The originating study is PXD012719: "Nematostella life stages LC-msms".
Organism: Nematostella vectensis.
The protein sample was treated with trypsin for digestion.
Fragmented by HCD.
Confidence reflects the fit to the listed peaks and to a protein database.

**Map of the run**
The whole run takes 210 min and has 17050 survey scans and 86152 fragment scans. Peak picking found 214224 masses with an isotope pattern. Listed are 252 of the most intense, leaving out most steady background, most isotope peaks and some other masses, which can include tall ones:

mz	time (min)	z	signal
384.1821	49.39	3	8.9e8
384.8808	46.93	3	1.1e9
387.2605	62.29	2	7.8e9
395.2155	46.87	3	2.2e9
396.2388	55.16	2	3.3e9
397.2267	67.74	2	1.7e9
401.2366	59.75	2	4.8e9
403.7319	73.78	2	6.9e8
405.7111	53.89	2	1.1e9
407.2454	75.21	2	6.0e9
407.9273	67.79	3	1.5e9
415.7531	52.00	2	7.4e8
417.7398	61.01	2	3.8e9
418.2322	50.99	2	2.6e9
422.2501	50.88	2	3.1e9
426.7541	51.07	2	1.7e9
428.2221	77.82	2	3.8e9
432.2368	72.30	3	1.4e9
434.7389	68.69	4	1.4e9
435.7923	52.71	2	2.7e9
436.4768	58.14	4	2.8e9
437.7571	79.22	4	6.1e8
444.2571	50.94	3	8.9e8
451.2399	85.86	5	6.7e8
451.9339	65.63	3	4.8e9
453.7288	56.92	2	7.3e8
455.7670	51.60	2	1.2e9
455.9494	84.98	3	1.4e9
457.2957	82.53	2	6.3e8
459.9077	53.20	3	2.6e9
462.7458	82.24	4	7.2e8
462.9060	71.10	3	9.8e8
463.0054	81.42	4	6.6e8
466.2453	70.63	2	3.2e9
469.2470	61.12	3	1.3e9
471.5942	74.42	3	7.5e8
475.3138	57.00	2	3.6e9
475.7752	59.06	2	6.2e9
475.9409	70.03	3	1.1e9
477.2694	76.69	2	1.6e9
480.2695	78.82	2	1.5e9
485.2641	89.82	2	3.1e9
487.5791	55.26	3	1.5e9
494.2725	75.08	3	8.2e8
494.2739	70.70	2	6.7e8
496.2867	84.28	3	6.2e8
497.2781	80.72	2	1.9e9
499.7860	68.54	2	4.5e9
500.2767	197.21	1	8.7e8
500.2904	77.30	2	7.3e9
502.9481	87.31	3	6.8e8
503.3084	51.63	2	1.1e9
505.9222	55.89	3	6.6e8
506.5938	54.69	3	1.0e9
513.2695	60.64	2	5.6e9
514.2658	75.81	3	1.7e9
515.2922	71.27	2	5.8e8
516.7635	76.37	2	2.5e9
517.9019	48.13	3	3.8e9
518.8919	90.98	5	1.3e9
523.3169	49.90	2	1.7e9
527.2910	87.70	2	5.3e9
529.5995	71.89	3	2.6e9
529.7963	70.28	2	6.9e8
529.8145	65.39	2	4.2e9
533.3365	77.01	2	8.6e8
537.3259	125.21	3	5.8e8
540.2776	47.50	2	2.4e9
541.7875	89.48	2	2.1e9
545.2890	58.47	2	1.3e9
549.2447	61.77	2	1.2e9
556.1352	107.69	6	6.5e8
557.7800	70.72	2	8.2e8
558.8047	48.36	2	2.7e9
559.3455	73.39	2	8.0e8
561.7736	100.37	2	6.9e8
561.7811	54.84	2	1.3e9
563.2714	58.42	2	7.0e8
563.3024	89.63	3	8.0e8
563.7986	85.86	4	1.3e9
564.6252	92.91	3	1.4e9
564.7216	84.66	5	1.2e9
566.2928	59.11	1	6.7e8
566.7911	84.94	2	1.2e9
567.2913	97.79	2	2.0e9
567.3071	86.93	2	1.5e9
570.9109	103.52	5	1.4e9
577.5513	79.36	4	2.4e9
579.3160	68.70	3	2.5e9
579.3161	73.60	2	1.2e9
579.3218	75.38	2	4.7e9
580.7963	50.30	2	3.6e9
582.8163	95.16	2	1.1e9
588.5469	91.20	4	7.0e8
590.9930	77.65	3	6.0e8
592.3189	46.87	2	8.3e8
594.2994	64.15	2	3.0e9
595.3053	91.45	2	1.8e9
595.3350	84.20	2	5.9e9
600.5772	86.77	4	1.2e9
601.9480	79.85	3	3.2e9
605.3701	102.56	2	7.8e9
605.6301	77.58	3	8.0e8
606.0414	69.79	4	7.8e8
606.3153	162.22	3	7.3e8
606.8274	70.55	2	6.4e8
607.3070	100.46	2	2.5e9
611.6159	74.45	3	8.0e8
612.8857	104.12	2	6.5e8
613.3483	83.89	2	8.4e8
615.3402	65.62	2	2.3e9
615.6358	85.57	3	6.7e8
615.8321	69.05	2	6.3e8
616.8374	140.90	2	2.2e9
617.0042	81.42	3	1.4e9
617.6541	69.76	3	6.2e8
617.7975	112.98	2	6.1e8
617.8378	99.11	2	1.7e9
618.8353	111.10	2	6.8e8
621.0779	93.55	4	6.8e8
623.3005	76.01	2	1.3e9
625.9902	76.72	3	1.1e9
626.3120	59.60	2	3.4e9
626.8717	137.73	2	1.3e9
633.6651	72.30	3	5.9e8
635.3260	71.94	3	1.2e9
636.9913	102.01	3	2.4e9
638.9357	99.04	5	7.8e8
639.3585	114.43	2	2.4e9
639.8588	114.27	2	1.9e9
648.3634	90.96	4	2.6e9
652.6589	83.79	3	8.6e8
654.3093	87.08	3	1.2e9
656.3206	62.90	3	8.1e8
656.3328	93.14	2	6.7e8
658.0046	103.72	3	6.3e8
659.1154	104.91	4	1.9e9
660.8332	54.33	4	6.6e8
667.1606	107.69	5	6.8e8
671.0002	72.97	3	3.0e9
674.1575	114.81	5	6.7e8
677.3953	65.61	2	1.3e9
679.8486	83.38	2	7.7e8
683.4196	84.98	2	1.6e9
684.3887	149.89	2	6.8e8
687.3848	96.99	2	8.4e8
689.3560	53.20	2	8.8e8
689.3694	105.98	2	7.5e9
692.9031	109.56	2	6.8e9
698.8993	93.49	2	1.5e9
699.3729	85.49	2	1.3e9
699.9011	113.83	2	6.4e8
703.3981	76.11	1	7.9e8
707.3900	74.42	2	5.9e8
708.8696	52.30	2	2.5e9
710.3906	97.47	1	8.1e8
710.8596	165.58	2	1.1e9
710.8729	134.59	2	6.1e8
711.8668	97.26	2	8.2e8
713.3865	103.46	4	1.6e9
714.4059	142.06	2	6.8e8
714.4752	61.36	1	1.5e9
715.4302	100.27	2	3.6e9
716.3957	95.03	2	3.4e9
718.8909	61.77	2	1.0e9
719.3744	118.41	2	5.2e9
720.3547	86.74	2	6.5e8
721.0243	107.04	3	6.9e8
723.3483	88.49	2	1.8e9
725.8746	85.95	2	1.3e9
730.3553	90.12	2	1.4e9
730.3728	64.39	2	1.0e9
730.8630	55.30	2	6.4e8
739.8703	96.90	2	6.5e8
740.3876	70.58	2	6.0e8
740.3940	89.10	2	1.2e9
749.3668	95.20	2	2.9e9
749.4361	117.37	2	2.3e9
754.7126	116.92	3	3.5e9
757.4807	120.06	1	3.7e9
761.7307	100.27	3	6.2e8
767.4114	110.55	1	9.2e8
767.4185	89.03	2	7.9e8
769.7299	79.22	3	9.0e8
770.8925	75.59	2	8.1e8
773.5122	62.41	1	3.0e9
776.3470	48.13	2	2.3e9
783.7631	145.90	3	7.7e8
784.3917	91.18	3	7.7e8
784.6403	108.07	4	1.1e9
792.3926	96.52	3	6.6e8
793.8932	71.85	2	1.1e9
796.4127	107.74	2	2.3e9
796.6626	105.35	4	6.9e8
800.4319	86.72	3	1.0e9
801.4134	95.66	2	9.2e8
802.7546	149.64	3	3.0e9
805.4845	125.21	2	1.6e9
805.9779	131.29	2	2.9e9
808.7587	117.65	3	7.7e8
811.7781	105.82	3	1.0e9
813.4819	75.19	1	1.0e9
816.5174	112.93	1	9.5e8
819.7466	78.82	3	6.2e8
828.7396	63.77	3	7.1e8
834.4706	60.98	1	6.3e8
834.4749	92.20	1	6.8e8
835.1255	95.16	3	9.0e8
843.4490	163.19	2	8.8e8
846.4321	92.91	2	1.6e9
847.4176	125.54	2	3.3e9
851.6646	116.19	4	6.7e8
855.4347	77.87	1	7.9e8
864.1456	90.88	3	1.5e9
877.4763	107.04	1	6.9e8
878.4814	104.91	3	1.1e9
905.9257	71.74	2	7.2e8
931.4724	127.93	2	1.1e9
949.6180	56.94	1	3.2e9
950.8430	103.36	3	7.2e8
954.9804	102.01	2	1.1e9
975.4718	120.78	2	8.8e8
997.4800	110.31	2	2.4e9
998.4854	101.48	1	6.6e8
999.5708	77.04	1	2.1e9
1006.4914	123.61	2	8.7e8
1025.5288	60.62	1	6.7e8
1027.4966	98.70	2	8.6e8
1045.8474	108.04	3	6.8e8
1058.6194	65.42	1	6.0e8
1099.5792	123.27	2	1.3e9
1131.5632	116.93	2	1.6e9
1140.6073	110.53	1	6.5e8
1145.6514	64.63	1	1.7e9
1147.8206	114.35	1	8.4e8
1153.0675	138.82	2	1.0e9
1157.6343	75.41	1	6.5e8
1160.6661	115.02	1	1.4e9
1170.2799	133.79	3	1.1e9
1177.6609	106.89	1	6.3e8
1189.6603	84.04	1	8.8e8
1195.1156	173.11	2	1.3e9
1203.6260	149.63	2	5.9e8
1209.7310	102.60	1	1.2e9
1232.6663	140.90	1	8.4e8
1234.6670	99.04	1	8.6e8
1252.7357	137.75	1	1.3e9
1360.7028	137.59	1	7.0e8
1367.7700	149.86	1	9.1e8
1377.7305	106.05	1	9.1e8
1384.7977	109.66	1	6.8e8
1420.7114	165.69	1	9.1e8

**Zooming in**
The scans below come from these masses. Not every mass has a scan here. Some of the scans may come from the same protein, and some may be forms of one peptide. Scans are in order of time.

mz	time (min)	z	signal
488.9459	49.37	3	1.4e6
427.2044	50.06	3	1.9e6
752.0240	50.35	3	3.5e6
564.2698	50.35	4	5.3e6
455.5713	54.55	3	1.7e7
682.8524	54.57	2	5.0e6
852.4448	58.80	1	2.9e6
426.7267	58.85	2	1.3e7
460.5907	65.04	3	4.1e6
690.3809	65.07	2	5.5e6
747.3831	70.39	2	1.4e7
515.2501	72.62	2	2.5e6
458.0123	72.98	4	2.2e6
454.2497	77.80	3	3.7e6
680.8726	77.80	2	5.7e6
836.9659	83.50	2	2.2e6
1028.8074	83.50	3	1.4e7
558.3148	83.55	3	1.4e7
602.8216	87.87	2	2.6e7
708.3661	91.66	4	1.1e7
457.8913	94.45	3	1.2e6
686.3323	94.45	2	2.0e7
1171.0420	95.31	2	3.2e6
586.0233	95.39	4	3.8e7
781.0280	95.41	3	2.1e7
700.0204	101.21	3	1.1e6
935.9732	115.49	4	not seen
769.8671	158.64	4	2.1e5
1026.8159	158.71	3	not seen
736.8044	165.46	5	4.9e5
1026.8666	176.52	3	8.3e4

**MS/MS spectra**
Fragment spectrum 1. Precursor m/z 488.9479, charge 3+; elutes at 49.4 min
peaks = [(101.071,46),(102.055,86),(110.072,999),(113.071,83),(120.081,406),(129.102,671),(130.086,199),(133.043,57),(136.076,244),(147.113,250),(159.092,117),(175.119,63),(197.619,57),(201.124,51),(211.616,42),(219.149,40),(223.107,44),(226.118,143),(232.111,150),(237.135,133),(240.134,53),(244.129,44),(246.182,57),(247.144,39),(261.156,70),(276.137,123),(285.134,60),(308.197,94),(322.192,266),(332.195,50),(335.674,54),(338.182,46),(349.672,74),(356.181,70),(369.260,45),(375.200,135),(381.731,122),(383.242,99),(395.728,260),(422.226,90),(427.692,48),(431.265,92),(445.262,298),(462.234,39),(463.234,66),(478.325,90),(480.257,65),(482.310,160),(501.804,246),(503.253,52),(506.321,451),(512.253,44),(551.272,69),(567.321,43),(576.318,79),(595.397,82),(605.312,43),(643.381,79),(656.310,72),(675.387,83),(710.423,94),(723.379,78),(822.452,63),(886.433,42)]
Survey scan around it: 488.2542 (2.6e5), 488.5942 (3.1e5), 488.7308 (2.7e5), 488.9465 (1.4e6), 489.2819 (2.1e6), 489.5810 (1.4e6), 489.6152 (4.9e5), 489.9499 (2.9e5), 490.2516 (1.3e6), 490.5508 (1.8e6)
ID: RVLHHFVLMANK, 0.99
Peak identities: 110.072: immonium H, 120.081: b(2)-NH3^2, 129.102: y(1)-H2O, 130.086: y(1)-NH3, 147.113: y(1), 219.149: internal FV-CO, 244.129: y(2)-NH3, 247.144: internal FV, 261.156: y(2), 285.134: internal HF, 322.192: b(5)^2, 332.195: y(3), 369.260: b(3), 395.728: b(6)^2, 445.262: b(7)^2, 463.234: y(4), 478.325: a(4), 480.257: y(8)^2, 501.804: b(8)^2, 506.321: b(4), 567.321: b(9)^2, 576.318: y(5), 643.381: b(5), 675.387: y(6), 822.452: y(7)
Probably mixed in: EKHAGSFDIVHVK [z=3] - 246.182: y(2), 383.242: y(3), 482.310: y(4), 595.397: y(5), 710.423: y(6)

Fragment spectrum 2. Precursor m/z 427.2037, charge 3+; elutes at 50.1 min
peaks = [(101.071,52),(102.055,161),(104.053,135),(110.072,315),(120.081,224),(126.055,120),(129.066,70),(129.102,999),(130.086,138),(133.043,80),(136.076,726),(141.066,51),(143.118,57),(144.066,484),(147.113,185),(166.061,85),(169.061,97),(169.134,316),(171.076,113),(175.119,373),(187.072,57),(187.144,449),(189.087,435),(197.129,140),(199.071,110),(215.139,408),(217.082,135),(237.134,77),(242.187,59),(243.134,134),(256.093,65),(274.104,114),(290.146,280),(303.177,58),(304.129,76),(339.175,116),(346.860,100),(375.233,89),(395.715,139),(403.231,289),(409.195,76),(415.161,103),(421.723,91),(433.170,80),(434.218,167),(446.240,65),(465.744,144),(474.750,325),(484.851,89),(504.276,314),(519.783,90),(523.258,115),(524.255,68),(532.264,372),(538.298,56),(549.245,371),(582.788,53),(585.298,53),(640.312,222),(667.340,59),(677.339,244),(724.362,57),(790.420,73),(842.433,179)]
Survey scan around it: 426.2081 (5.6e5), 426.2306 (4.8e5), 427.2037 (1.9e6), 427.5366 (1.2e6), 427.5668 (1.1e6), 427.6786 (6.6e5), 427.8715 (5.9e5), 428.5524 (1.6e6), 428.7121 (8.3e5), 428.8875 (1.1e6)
ID: DTDGTLKDMQR, 0.99
Peak identities: 101.071: immonium Q, 104.053: immonium M, 175.119: y(1), 189.087: a(2), 199.071: b(2)-H2O, 217.082: b(2), 256.093: internal TDG-H2O, 274.104: internal TDG, 303.177: y(2), 339.175: y(5)^2, 395.715: y(6)^2, 434.218: y(3), 446.240: y(7)^2, 465.744: y(8)-H2O^2, 474.750: y(8)^2, 523.258: y(9)-H2O^2, 532.264: y(9)^2, 549.245: y(4), 582.788: y(10)^2, 677.339: y(5), 790.420: y(6)

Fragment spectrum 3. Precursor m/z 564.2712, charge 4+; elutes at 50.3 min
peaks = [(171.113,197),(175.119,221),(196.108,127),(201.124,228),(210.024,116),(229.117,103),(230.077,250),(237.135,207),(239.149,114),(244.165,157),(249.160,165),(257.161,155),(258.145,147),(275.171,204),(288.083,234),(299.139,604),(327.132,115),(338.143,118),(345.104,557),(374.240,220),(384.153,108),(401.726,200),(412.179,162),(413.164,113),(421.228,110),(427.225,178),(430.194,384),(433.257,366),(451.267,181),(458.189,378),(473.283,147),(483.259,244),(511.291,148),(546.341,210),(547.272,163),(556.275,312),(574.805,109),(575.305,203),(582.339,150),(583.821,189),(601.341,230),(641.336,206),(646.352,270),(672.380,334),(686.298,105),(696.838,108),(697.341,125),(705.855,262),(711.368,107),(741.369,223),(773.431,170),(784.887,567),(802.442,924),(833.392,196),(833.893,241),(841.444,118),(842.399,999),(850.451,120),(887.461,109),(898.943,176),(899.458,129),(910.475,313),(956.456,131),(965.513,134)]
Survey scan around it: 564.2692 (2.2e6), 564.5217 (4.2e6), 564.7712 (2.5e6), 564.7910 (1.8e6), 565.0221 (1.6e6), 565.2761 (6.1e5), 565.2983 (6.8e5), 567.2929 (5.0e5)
ID: IGGDDIDSAEDQKAQEAHVQK, 0.99
Peak identities: 171.113: b(2), 230.077: internal GGD, 257.161: y(2)-H2O, 258.145: y(2)-NH3, 275.171: y(2), 288.083: internal GDD, 338.143: internal EAH, 345.104: internal GGDD, 374.240: y(3), 430.194: a(5), 458.189: b(5), 574.805: y(10)-H2O^2, 575.305: y(10)-NH3^2, 582.339: y(5), 583.821: y(10)^2, 641.336: y(11)^2, 686.298: b(7), 696.838: y(12)-H2O^2, 697.341: y(12)-NH3^2, 705.855: y(12)^2, 711.368: y(6), 741.369: y(13)^2, 784.887: y(14)^2, 833.392: y(15)-H2O^2, 833.893: y(15)-NH3^2, 842.399: y(15)^2, 898.943: y(16)^2, 910.475: y(8), 956.456: y(17)^2

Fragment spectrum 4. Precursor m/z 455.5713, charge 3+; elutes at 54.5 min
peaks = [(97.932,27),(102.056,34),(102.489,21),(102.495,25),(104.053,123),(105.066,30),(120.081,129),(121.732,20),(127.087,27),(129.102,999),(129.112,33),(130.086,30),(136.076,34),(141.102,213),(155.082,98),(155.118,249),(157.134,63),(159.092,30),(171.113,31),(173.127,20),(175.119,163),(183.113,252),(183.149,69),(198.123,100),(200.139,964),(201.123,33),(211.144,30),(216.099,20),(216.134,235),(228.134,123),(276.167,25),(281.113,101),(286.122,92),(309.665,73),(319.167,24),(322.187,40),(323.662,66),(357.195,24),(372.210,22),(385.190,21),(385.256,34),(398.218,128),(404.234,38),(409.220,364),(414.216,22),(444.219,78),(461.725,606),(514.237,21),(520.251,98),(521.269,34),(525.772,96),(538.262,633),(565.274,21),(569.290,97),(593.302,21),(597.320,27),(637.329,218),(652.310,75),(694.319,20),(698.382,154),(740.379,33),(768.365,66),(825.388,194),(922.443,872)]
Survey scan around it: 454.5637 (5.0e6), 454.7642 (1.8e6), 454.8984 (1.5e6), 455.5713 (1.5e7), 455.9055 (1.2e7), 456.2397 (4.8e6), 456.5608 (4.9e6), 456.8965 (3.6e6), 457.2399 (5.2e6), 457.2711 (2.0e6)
ID: NISKPGMVESFR, 0.99
Peak identities: 102.056: immonium E, 104.053: immonium M, 120.081: immonium F, 127.087: internal PG-CO, 129.112: immonium R, 155.082: internal PG, 173.127: internal IS-CO, 175.119: y(1), 183.113: internal IS-H2O, 198.123: internal SK-H2O, 200.139: a(2), 201.123: internal IS, 216.134: internal SK, 228.134: b(2), 286.122: internal PGM, 319.167: y(5)^2, 322.187: y(2), 385.190: internal PGMV, 409.220: y(3), 414.216: internal KPGM, 461.725: y(8)^2, 520.251: y(4)-H2O, 525.772: y(9)^2, 538.262: y(4), 569.290: y(10)^2, 637.329: y(5), 768.365: y(6), 825.388: y(7), 922.443: y(8)

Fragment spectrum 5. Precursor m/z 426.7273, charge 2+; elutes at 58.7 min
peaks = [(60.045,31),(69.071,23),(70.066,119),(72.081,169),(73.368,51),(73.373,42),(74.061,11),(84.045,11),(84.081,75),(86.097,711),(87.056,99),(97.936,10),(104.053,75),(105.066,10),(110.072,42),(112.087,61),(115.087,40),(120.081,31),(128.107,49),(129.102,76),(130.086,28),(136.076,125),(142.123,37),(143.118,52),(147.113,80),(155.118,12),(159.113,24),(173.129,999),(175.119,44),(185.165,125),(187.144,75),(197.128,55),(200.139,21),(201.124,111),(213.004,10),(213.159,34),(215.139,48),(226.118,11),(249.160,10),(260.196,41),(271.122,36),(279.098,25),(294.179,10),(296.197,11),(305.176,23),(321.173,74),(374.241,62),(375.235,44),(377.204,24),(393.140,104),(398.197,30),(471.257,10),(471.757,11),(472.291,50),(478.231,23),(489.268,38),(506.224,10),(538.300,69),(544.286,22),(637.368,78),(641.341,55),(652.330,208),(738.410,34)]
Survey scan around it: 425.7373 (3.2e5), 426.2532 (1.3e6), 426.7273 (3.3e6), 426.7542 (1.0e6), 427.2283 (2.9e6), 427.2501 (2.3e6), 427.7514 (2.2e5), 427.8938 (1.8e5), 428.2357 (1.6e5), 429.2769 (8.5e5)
ID: SIYDNLK, 0.95
Peak identities: 60.045: a(1), 84.081: immonium K-NH3, 86.097: immonium L/I, 87.056: immonium N, 129.102: y(1)-H2O, 130.086: y(1)-NH3, 136.076: immonium Y, 147.113: y(1), 173.129: a(2), 201.124: b(2), 260.196: y(2), 279.098: internal YD, 374.241: y(3), 393.140: internal YDN, 471.257: y(4)-H2O, 489.268: y(4), 506.224: internal IYDN, 652.330: y(5)
Probably mixed in: ITVYISR [z=2] - 175.119: y(1), 215.139: b(2), 375.235: y(3), 538.300: y(4), 637.368: y(5), 738.410: y(6)

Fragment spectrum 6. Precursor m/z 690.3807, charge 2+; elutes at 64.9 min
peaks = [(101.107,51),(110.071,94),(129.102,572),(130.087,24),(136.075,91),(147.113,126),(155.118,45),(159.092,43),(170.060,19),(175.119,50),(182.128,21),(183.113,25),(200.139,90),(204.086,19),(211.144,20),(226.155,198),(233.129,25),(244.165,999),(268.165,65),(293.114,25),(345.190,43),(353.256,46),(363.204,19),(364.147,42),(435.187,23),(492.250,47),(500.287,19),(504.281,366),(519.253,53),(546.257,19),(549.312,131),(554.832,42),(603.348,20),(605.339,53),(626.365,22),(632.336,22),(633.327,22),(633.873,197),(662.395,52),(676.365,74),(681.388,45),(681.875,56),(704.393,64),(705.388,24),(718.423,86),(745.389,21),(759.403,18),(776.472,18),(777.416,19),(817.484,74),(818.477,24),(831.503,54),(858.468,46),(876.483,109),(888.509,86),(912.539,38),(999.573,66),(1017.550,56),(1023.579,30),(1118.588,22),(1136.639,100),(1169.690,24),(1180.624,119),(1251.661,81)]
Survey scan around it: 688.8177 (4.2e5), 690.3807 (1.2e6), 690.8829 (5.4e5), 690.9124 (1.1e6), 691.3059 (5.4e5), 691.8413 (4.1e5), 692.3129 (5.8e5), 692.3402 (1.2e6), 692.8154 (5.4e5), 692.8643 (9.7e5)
ID: KAYEAITVPYPK, 0.99
Peak identities: 101.107: a(1), 129.102: y(1)-H2O, 130.087: y(1)-NH3, 136.075: immonium Y, 147.113: y(1), 182.128: b(2)-H2O, 183.113: b(2)-NH3, 200.139: b(2), 226.155: y(2)-H2O, 244.165: y(2), 293.114: internal YE, 345.190: b(3)-H2O, 363.204: b(3), 364.147: internal AYE, 435.187: internal AYEA, 492.250: b(4), 504.281: y(4), 546.257: b(5)-NH3, 603.348: y(5), 676.365: b(6), 681.875: precursor-NH3^2, 704.393: y(6), 759.403: b(7)-H2O, 777.416: b(7), 817.484: y(7), 858.468: b(8)-H2O, 876.483: b(8), 888.509: y(8), 1017.550: y(9), 1118.588: b(10)-H2O, 1180.624: y(10), 1251.661: y(11)

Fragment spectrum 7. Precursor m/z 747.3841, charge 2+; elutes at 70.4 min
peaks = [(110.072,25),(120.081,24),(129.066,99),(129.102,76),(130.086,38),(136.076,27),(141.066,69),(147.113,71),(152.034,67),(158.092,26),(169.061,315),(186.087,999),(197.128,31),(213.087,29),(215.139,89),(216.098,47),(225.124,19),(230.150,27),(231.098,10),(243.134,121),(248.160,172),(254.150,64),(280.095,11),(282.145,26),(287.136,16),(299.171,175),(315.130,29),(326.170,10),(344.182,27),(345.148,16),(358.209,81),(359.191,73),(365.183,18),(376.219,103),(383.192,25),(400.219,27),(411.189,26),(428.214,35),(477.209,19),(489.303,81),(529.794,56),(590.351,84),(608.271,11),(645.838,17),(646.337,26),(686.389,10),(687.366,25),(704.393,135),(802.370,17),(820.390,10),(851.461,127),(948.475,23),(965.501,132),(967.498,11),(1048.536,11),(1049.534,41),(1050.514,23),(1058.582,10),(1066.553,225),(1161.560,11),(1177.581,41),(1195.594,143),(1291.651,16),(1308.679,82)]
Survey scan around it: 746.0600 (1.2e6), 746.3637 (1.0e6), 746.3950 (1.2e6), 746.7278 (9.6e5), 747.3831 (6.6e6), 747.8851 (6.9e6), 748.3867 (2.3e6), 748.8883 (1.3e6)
ID: GQLETNFNTLQTK, 0.99
Peak identities: 120.081: immonium F, 129.102: y(1)-H2O, 130.086: y(1)-NH3, 147.113: y(1), 158.092: a(2), 169.061: b(2)-NH3, 186.087: b(2), 197.128: internal TL-H2O, 213.087: internal ET-H2O, 215.139: internal TL, 216.098: internal TN, 225.124: internal LE-H2O, 230.150: y(2)-H2O, 231.098: internal ET, 243.134: internal LE, 248.160: y(2), 282.145: b(3)-NH3, 299.171: b(3), 326.170: internal LET-H2O, 344.182: internal LET, 358.209: y(3)-H2O, 359.191: y(3)-NH3, 376.219: y(3), 400.219: a(4), 411.189: b(4)-NH3, 428.214: b(4), 477.209: internal TNFN, 489.303: y(4), 590.351: y(5), 645.838: y(11)-H2O^2, 646.337: y(11)-H2O^2 M+1, 686.389: y(6)-H2O, 687.366: y(6)-NH3, 704.393: y(6), 851.461: y(7), 948.475: y(8)-NH3, 965.501: y(8), 1048.536: y(9)-H2O, 1049.534: y(9)-NH3, 1066.553: y(9), 1177.581: y(10)-H2O, 1195.594: y(10), 1291.651: y(11)-NH3, 1308.679: y(11)

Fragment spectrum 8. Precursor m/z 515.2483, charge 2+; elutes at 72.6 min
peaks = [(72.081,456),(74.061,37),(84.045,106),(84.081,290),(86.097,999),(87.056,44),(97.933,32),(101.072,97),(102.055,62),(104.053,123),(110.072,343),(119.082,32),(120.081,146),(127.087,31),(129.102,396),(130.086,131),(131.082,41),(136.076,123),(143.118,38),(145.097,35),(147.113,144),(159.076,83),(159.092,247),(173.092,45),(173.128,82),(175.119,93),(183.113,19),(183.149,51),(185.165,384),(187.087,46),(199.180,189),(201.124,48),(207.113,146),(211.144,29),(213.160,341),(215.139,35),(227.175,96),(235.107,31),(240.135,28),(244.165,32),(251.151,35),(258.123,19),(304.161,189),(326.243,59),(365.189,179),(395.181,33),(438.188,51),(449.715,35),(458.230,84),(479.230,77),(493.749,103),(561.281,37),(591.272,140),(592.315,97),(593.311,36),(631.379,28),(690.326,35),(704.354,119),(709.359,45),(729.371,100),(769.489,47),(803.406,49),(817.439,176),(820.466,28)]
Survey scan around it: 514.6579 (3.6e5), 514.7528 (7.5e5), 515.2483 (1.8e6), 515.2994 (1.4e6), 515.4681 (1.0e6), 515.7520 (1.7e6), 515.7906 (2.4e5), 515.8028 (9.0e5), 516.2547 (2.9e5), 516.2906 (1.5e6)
ID: [Carbamyl]-AWHLGSGMK, 0.65 / something else, 0.35
Peak identities: 84.081: immonium K-NH3, 86.097: immonium L/I, 87.056: a(1), 104.053: immonium M, 110.072: immonium H, 129.102: y(1)-H2O, 130.086: y(1)-NH3, 147.113: y(1), 159.092: immonium W, 365.189: y(7)^2, 438.188: b(3), 449.715: y(8)-NH3^2, 458.230: y(8)^2, 479.230: y(5), 592.315: y(6), 729.371: y(7)

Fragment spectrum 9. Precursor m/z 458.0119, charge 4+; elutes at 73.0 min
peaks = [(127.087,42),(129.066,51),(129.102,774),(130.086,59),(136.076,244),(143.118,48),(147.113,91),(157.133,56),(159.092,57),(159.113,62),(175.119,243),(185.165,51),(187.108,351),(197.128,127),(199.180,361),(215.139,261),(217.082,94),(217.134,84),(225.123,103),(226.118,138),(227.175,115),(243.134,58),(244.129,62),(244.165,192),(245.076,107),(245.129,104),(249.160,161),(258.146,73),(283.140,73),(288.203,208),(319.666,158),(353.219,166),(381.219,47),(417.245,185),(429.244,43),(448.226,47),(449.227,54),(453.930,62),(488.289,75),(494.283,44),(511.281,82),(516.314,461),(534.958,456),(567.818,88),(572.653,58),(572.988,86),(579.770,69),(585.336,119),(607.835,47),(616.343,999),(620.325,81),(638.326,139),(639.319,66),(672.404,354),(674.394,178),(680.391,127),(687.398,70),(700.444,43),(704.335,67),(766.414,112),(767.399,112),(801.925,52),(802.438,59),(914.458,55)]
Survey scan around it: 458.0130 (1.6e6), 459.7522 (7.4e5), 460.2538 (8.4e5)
ID: ILAGDKPFITAEELRR, 0.99
Peak identities: 175.119: y(1), 199.180: a(2), 227.175: b(2), 453.930: y(11)^3, 494.283: y(8)^2, 511.281: y(13)^3, 534.958: y(14)^3, 567.818: y(9)^2, 572.653: y(15)^3, 572.988: y(15)^3 M+1, 607.835: y(10)-NH3^2, 616.343: y(10)^2, 680.391: y(11)^2, 766.414: y(13)^2

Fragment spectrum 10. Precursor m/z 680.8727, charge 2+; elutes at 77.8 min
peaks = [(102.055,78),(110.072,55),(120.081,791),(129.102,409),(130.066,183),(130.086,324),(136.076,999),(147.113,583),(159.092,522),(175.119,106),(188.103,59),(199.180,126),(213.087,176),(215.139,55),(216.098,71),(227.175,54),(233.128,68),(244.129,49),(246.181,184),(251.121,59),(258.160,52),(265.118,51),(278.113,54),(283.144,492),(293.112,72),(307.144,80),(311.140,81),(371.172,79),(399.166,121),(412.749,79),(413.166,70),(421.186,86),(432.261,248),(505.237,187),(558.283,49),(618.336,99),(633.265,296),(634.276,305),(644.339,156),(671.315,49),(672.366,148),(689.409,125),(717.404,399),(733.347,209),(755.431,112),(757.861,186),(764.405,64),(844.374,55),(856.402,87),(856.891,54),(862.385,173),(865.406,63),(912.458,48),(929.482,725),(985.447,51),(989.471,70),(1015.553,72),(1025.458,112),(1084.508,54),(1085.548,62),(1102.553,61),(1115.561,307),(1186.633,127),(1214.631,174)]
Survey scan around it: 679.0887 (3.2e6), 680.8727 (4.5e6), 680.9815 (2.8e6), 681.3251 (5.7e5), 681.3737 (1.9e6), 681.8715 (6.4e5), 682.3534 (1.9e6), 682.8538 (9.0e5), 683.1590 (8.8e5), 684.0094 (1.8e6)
ID: RIGQYVPDWVK, 0.99
Peak identities: 129.102: y(1)-H2O, 130.086: y(1)-NH3, 136.076: immonium Y, 147.113: y(1), 159.092: immonium W, 213.087: internal PD, 246.181: y(2), 399.166: internal PDW, 432.261: y(3), 558.283: b(9)^2, 618.336: b(5), 644.339: y(5), 689.409: a(6), 717.404: b(6), 912.458: b(8)-NH3, 929.482: b(8), 1115.561: b(9), 1186.633: y(10)-H2O, 1214.631: b(10)

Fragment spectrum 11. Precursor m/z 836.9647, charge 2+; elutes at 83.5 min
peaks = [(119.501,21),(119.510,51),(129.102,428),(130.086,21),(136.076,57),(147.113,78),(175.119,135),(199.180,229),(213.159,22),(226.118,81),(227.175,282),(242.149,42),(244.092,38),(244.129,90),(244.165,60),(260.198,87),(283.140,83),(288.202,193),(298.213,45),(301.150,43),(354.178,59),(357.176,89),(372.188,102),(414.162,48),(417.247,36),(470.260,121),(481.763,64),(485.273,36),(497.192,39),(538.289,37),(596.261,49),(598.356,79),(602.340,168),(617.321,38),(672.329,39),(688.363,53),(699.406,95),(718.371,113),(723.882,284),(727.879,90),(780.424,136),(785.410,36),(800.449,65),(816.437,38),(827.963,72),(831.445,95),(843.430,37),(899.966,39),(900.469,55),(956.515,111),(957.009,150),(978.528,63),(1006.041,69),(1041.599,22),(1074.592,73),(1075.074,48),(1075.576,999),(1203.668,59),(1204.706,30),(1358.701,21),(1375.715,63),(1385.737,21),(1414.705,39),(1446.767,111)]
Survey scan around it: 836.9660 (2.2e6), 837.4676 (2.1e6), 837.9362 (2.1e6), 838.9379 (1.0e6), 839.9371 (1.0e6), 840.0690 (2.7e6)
Against scan 9, the neutral mass is about 156.10 Da lighter. Recurring here: that scan's b(2) and y(1). Shifted by that mass, divided by the ion's charge: that scan's y(10)^2 to 538.289 (y(9)^2 here), y(11)^2 to 602.340 (y(10)^2 here), y(13)^2 to 688.363 (y(12)^2 here).
ID: ILAGDKPFITAEELR, 0.99
Peak identities: 175.119: y(1), 199.180: a(2), 227.175: b(2), 242.149: internal LAG, 244.092: internal AGD, 244.129: internal DK, 288.202: y(2), 298.213: b(3), 301.150: internal GDK, 357.176: internal LAGD, 372.188: internal AGDK, 417.247: y(3), 470.260: b(5), 538.289: y(9)^2, 598.356: b(6), 602.340: y(10)^2, 617.321: y(5), 688.363: y(12)^2, 718.371: y(6), 723.882: y(13)^2, 780.424: y(14)^2, 827.963: precursor-H2O^2, 978.528: y(8), 1075.576: y(9), 1203.668: y(10), 1358.701: y(12)-NH3, 1375.715: y(12), 1385.737: b(13), 1446.767: y(13)

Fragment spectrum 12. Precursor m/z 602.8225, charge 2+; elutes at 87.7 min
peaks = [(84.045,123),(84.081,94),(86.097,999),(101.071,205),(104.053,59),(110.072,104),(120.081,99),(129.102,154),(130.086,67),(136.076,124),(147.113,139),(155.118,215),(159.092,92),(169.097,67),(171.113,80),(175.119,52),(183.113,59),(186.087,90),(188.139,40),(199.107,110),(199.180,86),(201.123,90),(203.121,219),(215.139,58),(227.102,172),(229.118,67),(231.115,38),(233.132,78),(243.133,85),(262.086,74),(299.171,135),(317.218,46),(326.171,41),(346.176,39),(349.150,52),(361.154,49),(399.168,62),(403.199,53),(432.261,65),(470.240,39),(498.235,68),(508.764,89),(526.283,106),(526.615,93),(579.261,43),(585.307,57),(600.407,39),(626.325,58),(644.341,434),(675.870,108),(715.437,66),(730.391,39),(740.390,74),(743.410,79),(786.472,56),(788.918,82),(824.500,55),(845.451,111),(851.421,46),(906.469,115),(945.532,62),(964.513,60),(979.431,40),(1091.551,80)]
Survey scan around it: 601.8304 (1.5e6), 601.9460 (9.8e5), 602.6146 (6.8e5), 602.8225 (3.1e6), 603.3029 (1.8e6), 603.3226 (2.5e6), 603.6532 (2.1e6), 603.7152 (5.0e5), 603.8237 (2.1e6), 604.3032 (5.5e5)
Against scan 10, the neutral mass is about 156.10 Da lighter. Shared peaks include that scan's y(1), y(3) and y(5).
ID: IGQYVPDWVK, 0.99
Peak identities: 84.045: immonium Q-NH3, 84.081: immonium K-NH3, 86.097: immonium L/I, 101.071: immonium Q, 129.102: y(1)-H2O, 130.086: y(1)-NH3, 136.076: immonium Y, 147.113: y(1), 159.092: immonium W, 171.113: b(2), 299.171: b(3), 349.150: internal GQY, 399.168: internal PDW, 432.261: y(3), 498.235: internal VPDW, 508.764: y(8)-H2O^2, 626.325: y(5)-H2O, 644.341: y(5), 743.410: y(6), 906.469: y(7), 1091.551: y(9)

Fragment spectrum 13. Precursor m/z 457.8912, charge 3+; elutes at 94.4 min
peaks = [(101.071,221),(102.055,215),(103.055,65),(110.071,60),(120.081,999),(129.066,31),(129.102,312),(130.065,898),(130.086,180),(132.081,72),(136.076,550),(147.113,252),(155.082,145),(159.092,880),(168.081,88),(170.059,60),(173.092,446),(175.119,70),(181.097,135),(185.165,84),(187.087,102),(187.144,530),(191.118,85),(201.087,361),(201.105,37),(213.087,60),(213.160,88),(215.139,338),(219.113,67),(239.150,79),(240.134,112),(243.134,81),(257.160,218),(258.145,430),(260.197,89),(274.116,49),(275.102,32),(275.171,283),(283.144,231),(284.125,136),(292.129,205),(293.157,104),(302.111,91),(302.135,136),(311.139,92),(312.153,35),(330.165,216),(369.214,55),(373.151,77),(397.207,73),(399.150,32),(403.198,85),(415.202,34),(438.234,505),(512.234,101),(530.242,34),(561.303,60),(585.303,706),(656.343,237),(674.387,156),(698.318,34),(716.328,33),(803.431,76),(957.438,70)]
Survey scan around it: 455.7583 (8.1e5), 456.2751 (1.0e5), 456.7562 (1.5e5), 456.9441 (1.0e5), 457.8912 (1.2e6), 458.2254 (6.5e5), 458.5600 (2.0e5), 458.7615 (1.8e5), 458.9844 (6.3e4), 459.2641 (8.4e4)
ID: AETIDWAFYQK, 0.99
Peak identities: 101.071: immonium Q, 102.055: immonium E, 120.081: immonium F, 129.102: y(1)-H2O, 130.086: y(1)-NH3, 136.076: immonium Y, 147.113: y(1), 159.092: immonium W, 173.092: a(2), 187.144: internal TI-CO, 191.118: internal AF-CO, 201.087: b(2), 215.139: internal TI, 219.113: internal AF, 257.160: y(2)-H2O, 258.145: y(2)-NH3, 275.171: y(2), 283.144: internal FY-CO, 284.125: b(3)-H2O, 292.129: internal YQ, 293.157: y(4)^2, 302.135: b(3), 311.139: internal FY, 312.153: internal TID-H2O, 330.165: internal TID, 373.151: internal DWA, 397.207: b(4)-H2O, 438.234: y(3), 512.234: b(5)-H2O, 530.242: b(5), 585.303: y(4), 656.343: y(5), 698.318: b(6)-H2O, 716.328: b(6), 957.438: y(7)

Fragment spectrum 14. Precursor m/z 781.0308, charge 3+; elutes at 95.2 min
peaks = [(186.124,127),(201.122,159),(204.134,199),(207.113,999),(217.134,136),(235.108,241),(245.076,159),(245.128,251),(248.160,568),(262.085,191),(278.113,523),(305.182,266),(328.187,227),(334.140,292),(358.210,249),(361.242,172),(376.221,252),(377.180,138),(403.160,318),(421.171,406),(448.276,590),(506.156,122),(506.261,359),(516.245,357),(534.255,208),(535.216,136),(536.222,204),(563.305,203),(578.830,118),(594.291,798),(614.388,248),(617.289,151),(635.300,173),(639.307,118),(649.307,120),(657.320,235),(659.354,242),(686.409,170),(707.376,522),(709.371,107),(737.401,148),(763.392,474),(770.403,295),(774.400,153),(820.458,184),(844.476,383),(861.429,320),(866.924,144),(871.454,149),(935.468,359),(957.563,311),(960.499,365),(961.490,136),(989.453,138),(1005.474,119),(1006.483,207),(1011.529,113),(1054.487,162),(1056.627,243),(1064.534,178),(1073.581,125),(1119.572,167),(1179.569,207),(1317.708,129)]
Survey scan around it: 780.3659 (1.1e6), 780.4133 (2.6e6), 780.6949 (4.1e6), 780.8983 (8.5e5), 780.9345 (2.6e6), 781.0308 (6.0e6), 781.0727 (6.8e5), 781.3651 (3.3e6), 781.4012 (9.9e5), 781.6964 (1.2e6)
ID: SFEDMTVDEYLEMHPELKK, 0.90
Peak identities: 207.113: a(2), 235.108: b(2), 376.221: y(6)^2, 506.261: y(8)^2, 614.388: y(5), 989.453: y(16)^2, 1011.529: y(8)

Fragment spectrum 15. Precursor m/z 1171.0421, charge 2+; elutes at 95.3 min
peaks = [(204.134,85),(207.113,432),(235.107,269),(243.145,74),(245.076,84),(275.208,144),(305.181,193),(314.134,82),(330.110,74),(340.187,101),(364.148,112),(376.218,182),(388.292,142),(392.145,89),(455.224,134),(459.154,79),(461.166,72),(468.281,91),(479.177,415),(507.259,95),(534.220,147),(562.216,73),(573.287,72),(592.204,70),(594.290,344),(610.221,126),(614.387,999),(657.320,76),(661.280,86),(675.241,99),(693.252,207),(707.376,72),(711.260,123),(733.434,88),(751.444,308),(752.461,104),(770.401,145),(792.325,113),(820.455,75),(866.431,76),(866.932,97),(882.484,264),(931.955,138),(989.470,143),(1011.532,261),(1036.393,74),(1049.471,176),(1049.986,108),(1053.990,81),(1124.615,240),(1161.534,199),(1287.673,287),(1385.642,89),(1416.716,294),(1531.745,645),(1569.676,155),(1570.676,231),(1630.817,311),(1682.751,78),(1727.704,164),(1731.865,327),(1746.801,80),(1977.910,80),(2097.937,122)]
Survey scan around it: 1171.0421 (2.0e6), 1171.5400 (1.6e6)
Same neutral mass as scan 14, at another charge and at about the same time. The peaks in common include that scan's b(2), y(5), y(8) and y(16)^2.
ID: SFEDMTVDEYLEMHPELKK, 0.99
Peak identities: 207.113: a(2), 235.107: b(2), 245.076: internal ED, 275.208: y(2), 340.187: internal PEL, 364.148: b(3), 388.292: y(3), 392.145: internal FED, 461.166: b(4)-H2O, 468.281: internal PELK, 479.177: b(4), 592.204: b(5)-H2O, 610.221: b(5), 614.387: y(5), 693.252: b(6)-H2O, 711.260: b(6), 733.434: y(6)-H2O, 751.444: y(6), 792.325: b(7)-H2O, 866.431: y(14)^2, 866.932: y(14)^2 M+1, 882.484: y(7), 931.955: y(15)^2, 989.470: y(16)^2, 1011.532: y(8), 1036.393: b(9)-H2O, 1053.990: y(17)^2, 1124.615: y(9), 1287.673: y(10), 1416.716: y(11), 1531.745: y(12), 1630.817: y(13), 1727.704: b(14), 1731.865: y(14), 1977.910: y(16)

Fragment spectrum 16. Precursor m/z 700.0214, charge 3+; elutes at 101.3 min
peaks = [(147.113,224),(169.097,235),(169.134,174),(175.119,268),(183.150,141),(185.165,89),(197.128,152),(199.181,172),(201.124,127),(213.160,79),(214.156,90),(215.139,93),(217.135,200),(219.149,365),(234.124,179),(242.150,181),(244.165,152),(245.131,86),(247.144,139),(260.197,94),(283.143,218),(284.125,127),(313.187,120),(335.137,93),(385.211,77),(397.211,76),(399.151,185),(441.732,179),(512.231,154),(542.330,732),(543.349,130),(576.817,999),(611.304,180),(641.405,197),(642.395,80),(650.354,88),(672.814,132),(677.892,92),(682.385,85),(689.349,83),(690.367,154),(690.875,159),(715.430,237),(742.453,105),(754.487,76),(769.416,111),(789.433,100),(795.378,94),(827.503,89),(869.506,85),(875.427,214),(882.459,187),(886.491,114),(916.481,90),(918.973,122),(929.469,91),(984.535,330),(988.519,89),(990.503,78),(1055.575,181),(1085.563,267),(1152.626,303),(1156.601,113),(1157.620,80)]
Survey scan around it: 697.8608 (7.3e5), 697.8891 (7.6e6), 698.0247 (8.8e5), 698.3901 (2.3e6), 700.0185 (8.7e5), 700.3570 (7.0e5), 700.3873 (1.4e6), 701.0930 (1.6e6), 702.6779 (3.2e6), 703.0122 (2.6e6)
ID: NFTTSFKDGLAFC[Carbamidomethyl]ALIHR, 0.80 / something else, 0.20
Peak identities: 175.119: y(1), 234.124: a(2), 385.211: y(6)^2, 769.416: y(6), 916.481: y(7), 918.973: y(16)^2, 1157.620: y(10)

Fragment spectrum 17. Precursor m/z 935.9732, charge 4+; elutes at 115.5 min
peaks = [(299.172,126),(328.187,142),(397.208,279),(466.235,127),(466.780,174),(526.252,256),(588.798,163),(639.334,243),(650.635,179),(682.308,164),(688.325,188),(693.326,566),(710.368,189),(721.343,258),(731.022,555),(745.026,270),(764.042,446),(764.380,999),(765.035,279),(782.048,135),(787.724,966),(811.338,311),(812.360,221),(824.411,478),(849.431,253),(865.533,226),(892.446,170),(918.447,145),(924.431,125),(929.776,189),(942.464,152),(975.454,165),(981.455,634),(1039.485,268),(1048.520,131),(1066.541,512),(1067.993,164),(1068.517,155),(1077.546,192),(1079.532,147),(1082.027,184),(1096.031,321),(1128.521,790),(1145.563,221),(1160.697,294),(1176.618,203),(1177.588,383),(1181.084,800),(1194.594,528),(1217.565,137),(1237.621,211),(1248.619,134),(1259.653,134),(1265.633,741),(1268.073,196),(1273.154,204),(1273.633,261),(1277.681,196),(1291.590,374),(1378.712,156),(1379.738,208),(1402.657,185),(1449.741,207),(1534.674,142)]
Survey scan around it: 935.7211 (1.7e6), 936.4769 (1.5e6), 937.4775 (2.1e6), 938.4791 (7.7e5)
ID: KHEAFESDLAAHQDRVDQIVAIAQELNALEYSK isolated at M+2, 0.90
Peak identities: 299.172: internal LNA, 397.208: y(3), 466.235: b(4), 526.252: y(4), 588.798: y(10)-H2O^2, 639.334: y(5), 650.635: b(17)^3, 693.326: b(18)^3, 710.368: y(6), 731.022: b(19)^3, 764.042: b(20)^3, 764.380: b(20)^3 M+1, 787.724: b(21)^3, 812.360: b(7)-NH3, 824.411: y(7), 975.454: b(17)^2, 1039.485: b(18)^2, 1048.520: y(9)-H2O, 1066.541: y(9), 1096.031: b(19)^2, 1128.521: b(10), 1145.563: b(20)^2, 1177.588: y(10)-NH3, 1181.084: b(21)^2, 1194.594: y(10), 1237.621: b(22)^2, 1248.619: y(11)-NH3, 1265.633: y(11), 1273.154: b(23)^2, 1378.712: y(12), 1449.741: y(13)

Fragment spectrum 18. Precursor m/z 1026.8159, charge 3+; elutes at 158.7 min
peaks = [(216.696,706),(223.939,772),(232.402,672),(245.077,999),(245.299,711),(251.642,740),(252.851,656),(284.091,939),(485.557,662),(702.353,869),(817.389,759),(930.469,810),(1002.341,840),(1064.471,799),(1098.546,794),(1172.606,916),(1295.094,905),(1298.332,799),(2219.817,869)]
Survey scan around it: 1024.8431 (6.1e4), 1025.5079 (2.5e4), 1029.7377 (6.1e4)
ID: EDLMDMFSVHTVEEIQELLDAHEAFK isolated at M+2, 0.40 / EDLMDMFSVHTVEEIQ[Deamidated]ELLDAHEAFK isolated at M+1, 0.20 / something else, 0.40
The extra dalton could be deamidation or an isotope peak.
Peak identities (top candidate): 245.077: b(2), 702.353: y(6), 817.389: y(7), 930.469: y(8), 1172.606: y(10)

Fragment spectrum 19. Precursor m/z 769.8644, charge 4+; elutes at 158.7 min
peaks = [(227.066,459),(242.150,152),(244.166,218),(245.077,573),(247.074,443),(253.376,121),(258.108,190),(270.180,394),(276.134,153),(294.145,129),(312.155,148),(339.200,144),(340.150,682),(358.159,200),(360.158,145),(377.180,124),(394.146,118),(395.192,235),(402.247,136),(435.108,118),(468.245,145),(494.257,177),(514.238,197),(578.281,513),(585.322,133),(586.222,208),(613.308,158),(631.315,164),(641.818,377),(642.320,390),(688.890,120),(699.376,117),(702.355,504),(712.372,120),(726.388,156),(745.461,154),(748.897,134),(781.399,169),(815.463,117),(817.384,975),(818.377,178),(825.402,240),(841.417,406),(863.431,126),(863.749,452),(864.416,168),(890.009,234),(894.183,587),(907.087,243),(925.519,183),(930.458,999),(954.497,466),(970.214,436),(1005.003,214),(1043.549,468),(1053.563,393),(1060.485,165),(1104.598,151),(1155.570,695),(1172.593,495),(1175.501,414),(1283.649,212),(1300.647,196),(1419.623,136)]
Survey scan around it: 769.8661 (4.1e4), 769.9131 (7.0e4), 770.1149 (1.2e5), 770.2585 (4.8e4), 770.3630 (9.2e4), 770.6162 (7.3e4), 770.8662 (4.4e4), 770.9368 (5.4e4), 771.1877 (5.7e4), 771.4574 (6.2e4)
ID: EDLMDMFSVHTVEEIQELLDAHEAFK, 0.99
Peak identities: 227.066: b(2)-H2O, 242.150: internal IQ, 245.077: b(2), 247.074: internal MD, 258.108: internal QE, 340.150: b(3)-H2O, 358.159: b(3), 360.158: internal DLM, 494.257: y(4), 578.281: y(10)-NH3^2, 586.222: b(5)-H2O, 613.308: y(5)-H2O, 631.315: y(5), 641.818: y(11)-H2O^2, 642.320: y(11)-NH3^2, 702.355: y(6), 781.399: y(20)^3, 817.384: y(7), 863.431: y(22)^3, 907.087: y(23)^3, 930.458: y(8), 1005.003: y(17)^2, 1043.549: y(9), 1155.570: y(10)-NH3, 1172.593: y(10), 1300.647: y(11)

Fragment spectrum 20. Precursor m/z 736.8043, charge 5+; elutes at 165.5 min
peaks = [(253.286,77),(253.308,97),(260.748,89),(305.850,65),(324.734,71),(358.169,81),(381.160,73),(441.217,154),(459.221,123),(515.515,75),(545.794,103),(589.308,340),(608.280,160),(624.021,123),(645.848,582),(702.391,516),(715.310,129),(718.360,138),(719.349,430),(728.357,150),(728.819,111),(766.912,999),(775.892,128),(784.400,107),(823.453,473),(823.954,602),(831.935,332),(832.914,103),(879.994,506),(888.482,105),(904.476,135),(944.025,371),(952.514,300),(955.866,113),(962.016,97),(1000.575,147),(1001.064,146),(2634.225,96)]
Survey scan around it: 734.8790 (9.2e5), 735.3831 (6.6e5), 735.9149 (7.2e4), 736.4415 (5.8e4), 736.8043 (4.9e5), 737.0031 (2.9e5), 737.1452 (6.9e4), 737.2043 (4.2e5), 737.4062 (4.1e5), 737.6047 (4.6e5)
ID: QIGEIEEDLRDGVLLLQLLEIISGERLPHPER, 0.90
Peak identities: 545.794: y(9)^2, 589.308: y(10)^2, 645.848: y(11)^2, 702.391: y(12)^2, 719.349: b(13)-NH3^2, 766.912: y(13)^2, 775.892: b(14)-NH3^2, 784.400: b(14)^2, 823.453: y(14)^2, 823.954: y(14)^2 M+1, 831.935: b(15)-H2O^2, 879.994: y(15)^2, 888.482: b(16)-H2O^2, 944.025: y(16)^2, 952.514: b(17)-H2O^2, 1000.575: y(17)^2

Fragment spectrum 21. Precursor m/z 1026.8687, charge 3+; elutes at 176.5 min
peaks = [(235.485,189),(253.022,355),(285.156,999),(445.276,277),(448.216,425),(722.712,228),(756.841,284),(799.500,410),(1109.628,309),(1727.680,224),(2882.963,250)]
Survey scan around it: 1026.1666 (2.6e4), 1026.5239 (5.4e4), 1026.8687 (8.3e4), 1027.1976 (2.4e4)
ID: NGIYPC[Carbamidomethyl]SSTITGNFLLMVFYGAILGVAAK isolated at M+1, 0.60 / something else, 0.40
Peak identities: 285.156: b(3), 445.276: y(5), 448.216: b(4), 799.500: y(9), 1109.628: y(11)

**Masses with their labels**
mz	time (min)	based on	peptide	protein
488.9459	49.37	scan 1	RVLHHFVLMANK	Sodium/calcium exchanger membrane region domain-containing protein (A7SMH8)
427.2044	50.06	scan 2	DTDGTLKDMQR	Alpha actinin (A7S4X0)
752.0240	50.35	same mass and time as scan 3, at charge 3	IGGDDIDSAEDQKAQEAHVQK	Sodium/calcium exchanger membrane region domain-containing protein (A7SMH8)
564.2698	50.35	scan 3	IGGDDIDSAEDQKAQEAHVQK	Sodium/calcium exchanger membrane region domain-containing protein (A7SMH8)
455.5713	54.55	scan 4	NISKPGMVESFR	ATP synthase subunit d, mitochondrial (A7SNG9)
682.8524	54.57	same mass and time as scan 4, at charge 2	NISKPGMVESFR	ATP synthase subunit d, mitochondrial (A7SNG9)
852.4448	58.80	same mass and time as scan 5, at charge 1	SIYDNLK	ATP synthase subunit d, mitochondrial (A7SNG9)
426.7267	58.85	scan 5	SIYDNLK	ATP synthase subunit d, mitochondrial (A7SNG9)
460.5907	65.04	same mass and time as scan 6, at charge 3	KAYEAITVPYPK	ATP synthase subunit d, mitochondrial (A7SNG9)
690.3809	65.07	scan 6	KAYEAITVPYPK	ATP synthase subunit d, mitochondrial (A7SNG9)
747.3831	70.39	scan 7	GQLETNFNTLQTK	Alpha actinin (A7S4X0)
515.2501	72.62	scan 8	[Carbamyl]-AWHLGSGMK (uncertain)	Sodium/calcium exchanger membrane region domain-containing protein (A7SMH8), if the peptide is right
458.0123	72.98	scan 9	ILAGDKPFITAEELRR	Alpha actinin (A7S4X0)
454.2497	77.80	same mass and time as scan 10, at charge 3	RIGQYVPDWVK	ATP synthase subunit d, mitochondrial (A7SNG9)
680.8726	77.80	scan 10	RIGQYVPDWVK	ATP synthase subunit d, mitochondrial (A7SNG9)
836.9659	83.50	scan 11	ILAGDKPFITAEELR	Alpha actinin (A7S4X0)
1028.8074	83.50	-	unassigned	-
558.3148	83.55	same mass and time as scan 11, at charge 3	ILAGDKPFITAEELR	Alpha actinin (A7S4X0)
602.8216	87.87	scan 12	IGQYVPDWVK	ATP synthase subunit d, mitochondrial (A7SNG9)
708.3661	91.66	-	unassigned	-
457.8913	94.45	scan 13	AETIDWAFYQK	ATP synthase subunit d, mitochondrial (A7SNG9)
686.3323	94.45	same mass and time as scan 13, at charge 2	AETIDWAFYQK	ATP synthase subunit d, mitochondrial (A7SNG9)
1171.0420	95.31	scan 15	SFEDMTVDEYLEMHPELKK	ATP synthase subunit d, mitochondrial (A7SNG9)
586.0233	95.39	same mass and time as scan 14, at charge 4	SFEDMTVDEYLEMHPELKK	ATP synthase subunit d, mitochondrial (A7SNG9)
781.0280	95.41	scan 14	SFEDMTVDEYLEMHPELKK	ATP synthase subunit d, mitochondrial (A7SNG9)
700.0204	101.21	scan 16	NFTTSFKDGLAFC[Carbamidomethyl]ALIHR (uncertain)	Alpha actinin (A7S4X0), if the peptide is right
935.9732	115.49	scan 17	KHEAFESDLAAHQDRVDQIVAIAQELNALEYSK isolated at M+2	Alpha actinin (A7S4X0)
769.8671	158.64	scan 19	EDLMDMFSVHTVEEIQELLDAHEAFK	Alpha actinin (A7S4X0)
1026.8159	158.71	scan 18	EDLMDMFSVHTVEEIQELLDAHEAFK isolated at M+2 (only a guess)	Alpha actinin (A7S4X0), if the peptide is right
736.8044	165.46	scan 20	QIGEIEEDLRDGVLLLQLLEIISGERLPHPER	Alpha actinin (A7S4X0)
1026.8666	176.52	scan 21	NGIYPC[Carbamidomethyl]SSTITGNFLLMVFYGAILGVAAK isolated at M+1 (uncertain)	Sodium/calcium exchanger membrane region domain-containing protein (A7SMH8), if the peptide is right

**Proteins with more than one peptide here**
- Scans 1 and 3: 2 peptides of Sodium/calcium exchanger membrane region domain-containing protein (NEMVEDRAFT_v1g214543, A7SMH8). These scans cover residues 273-284 and 290-310 of its 997 residues. Scans 8 and 21 may belong here too.
- Scans 2, 7, 9, 11, 17, 19 and 20: 7 peptides of Alpha actinin (NEMVEDRAFT_v1g206855, A7S4X0). These scans cover residues 47-78, 297-307, 328-340, 432-464, 526-551 and 839-854 of its 896 residues. Scans 16 and 18 may belong here too.
- Scans 4, 5, 6, 10, 12, 13, 14 and 15: 7 peptides of ATP synthase subunit d, mitochondrial (NEMVEDRAFT_v1g191692, A7SNG9). These scans cover residues 5-15, 33-39, 49-83 and 127-145 of its 157 residues.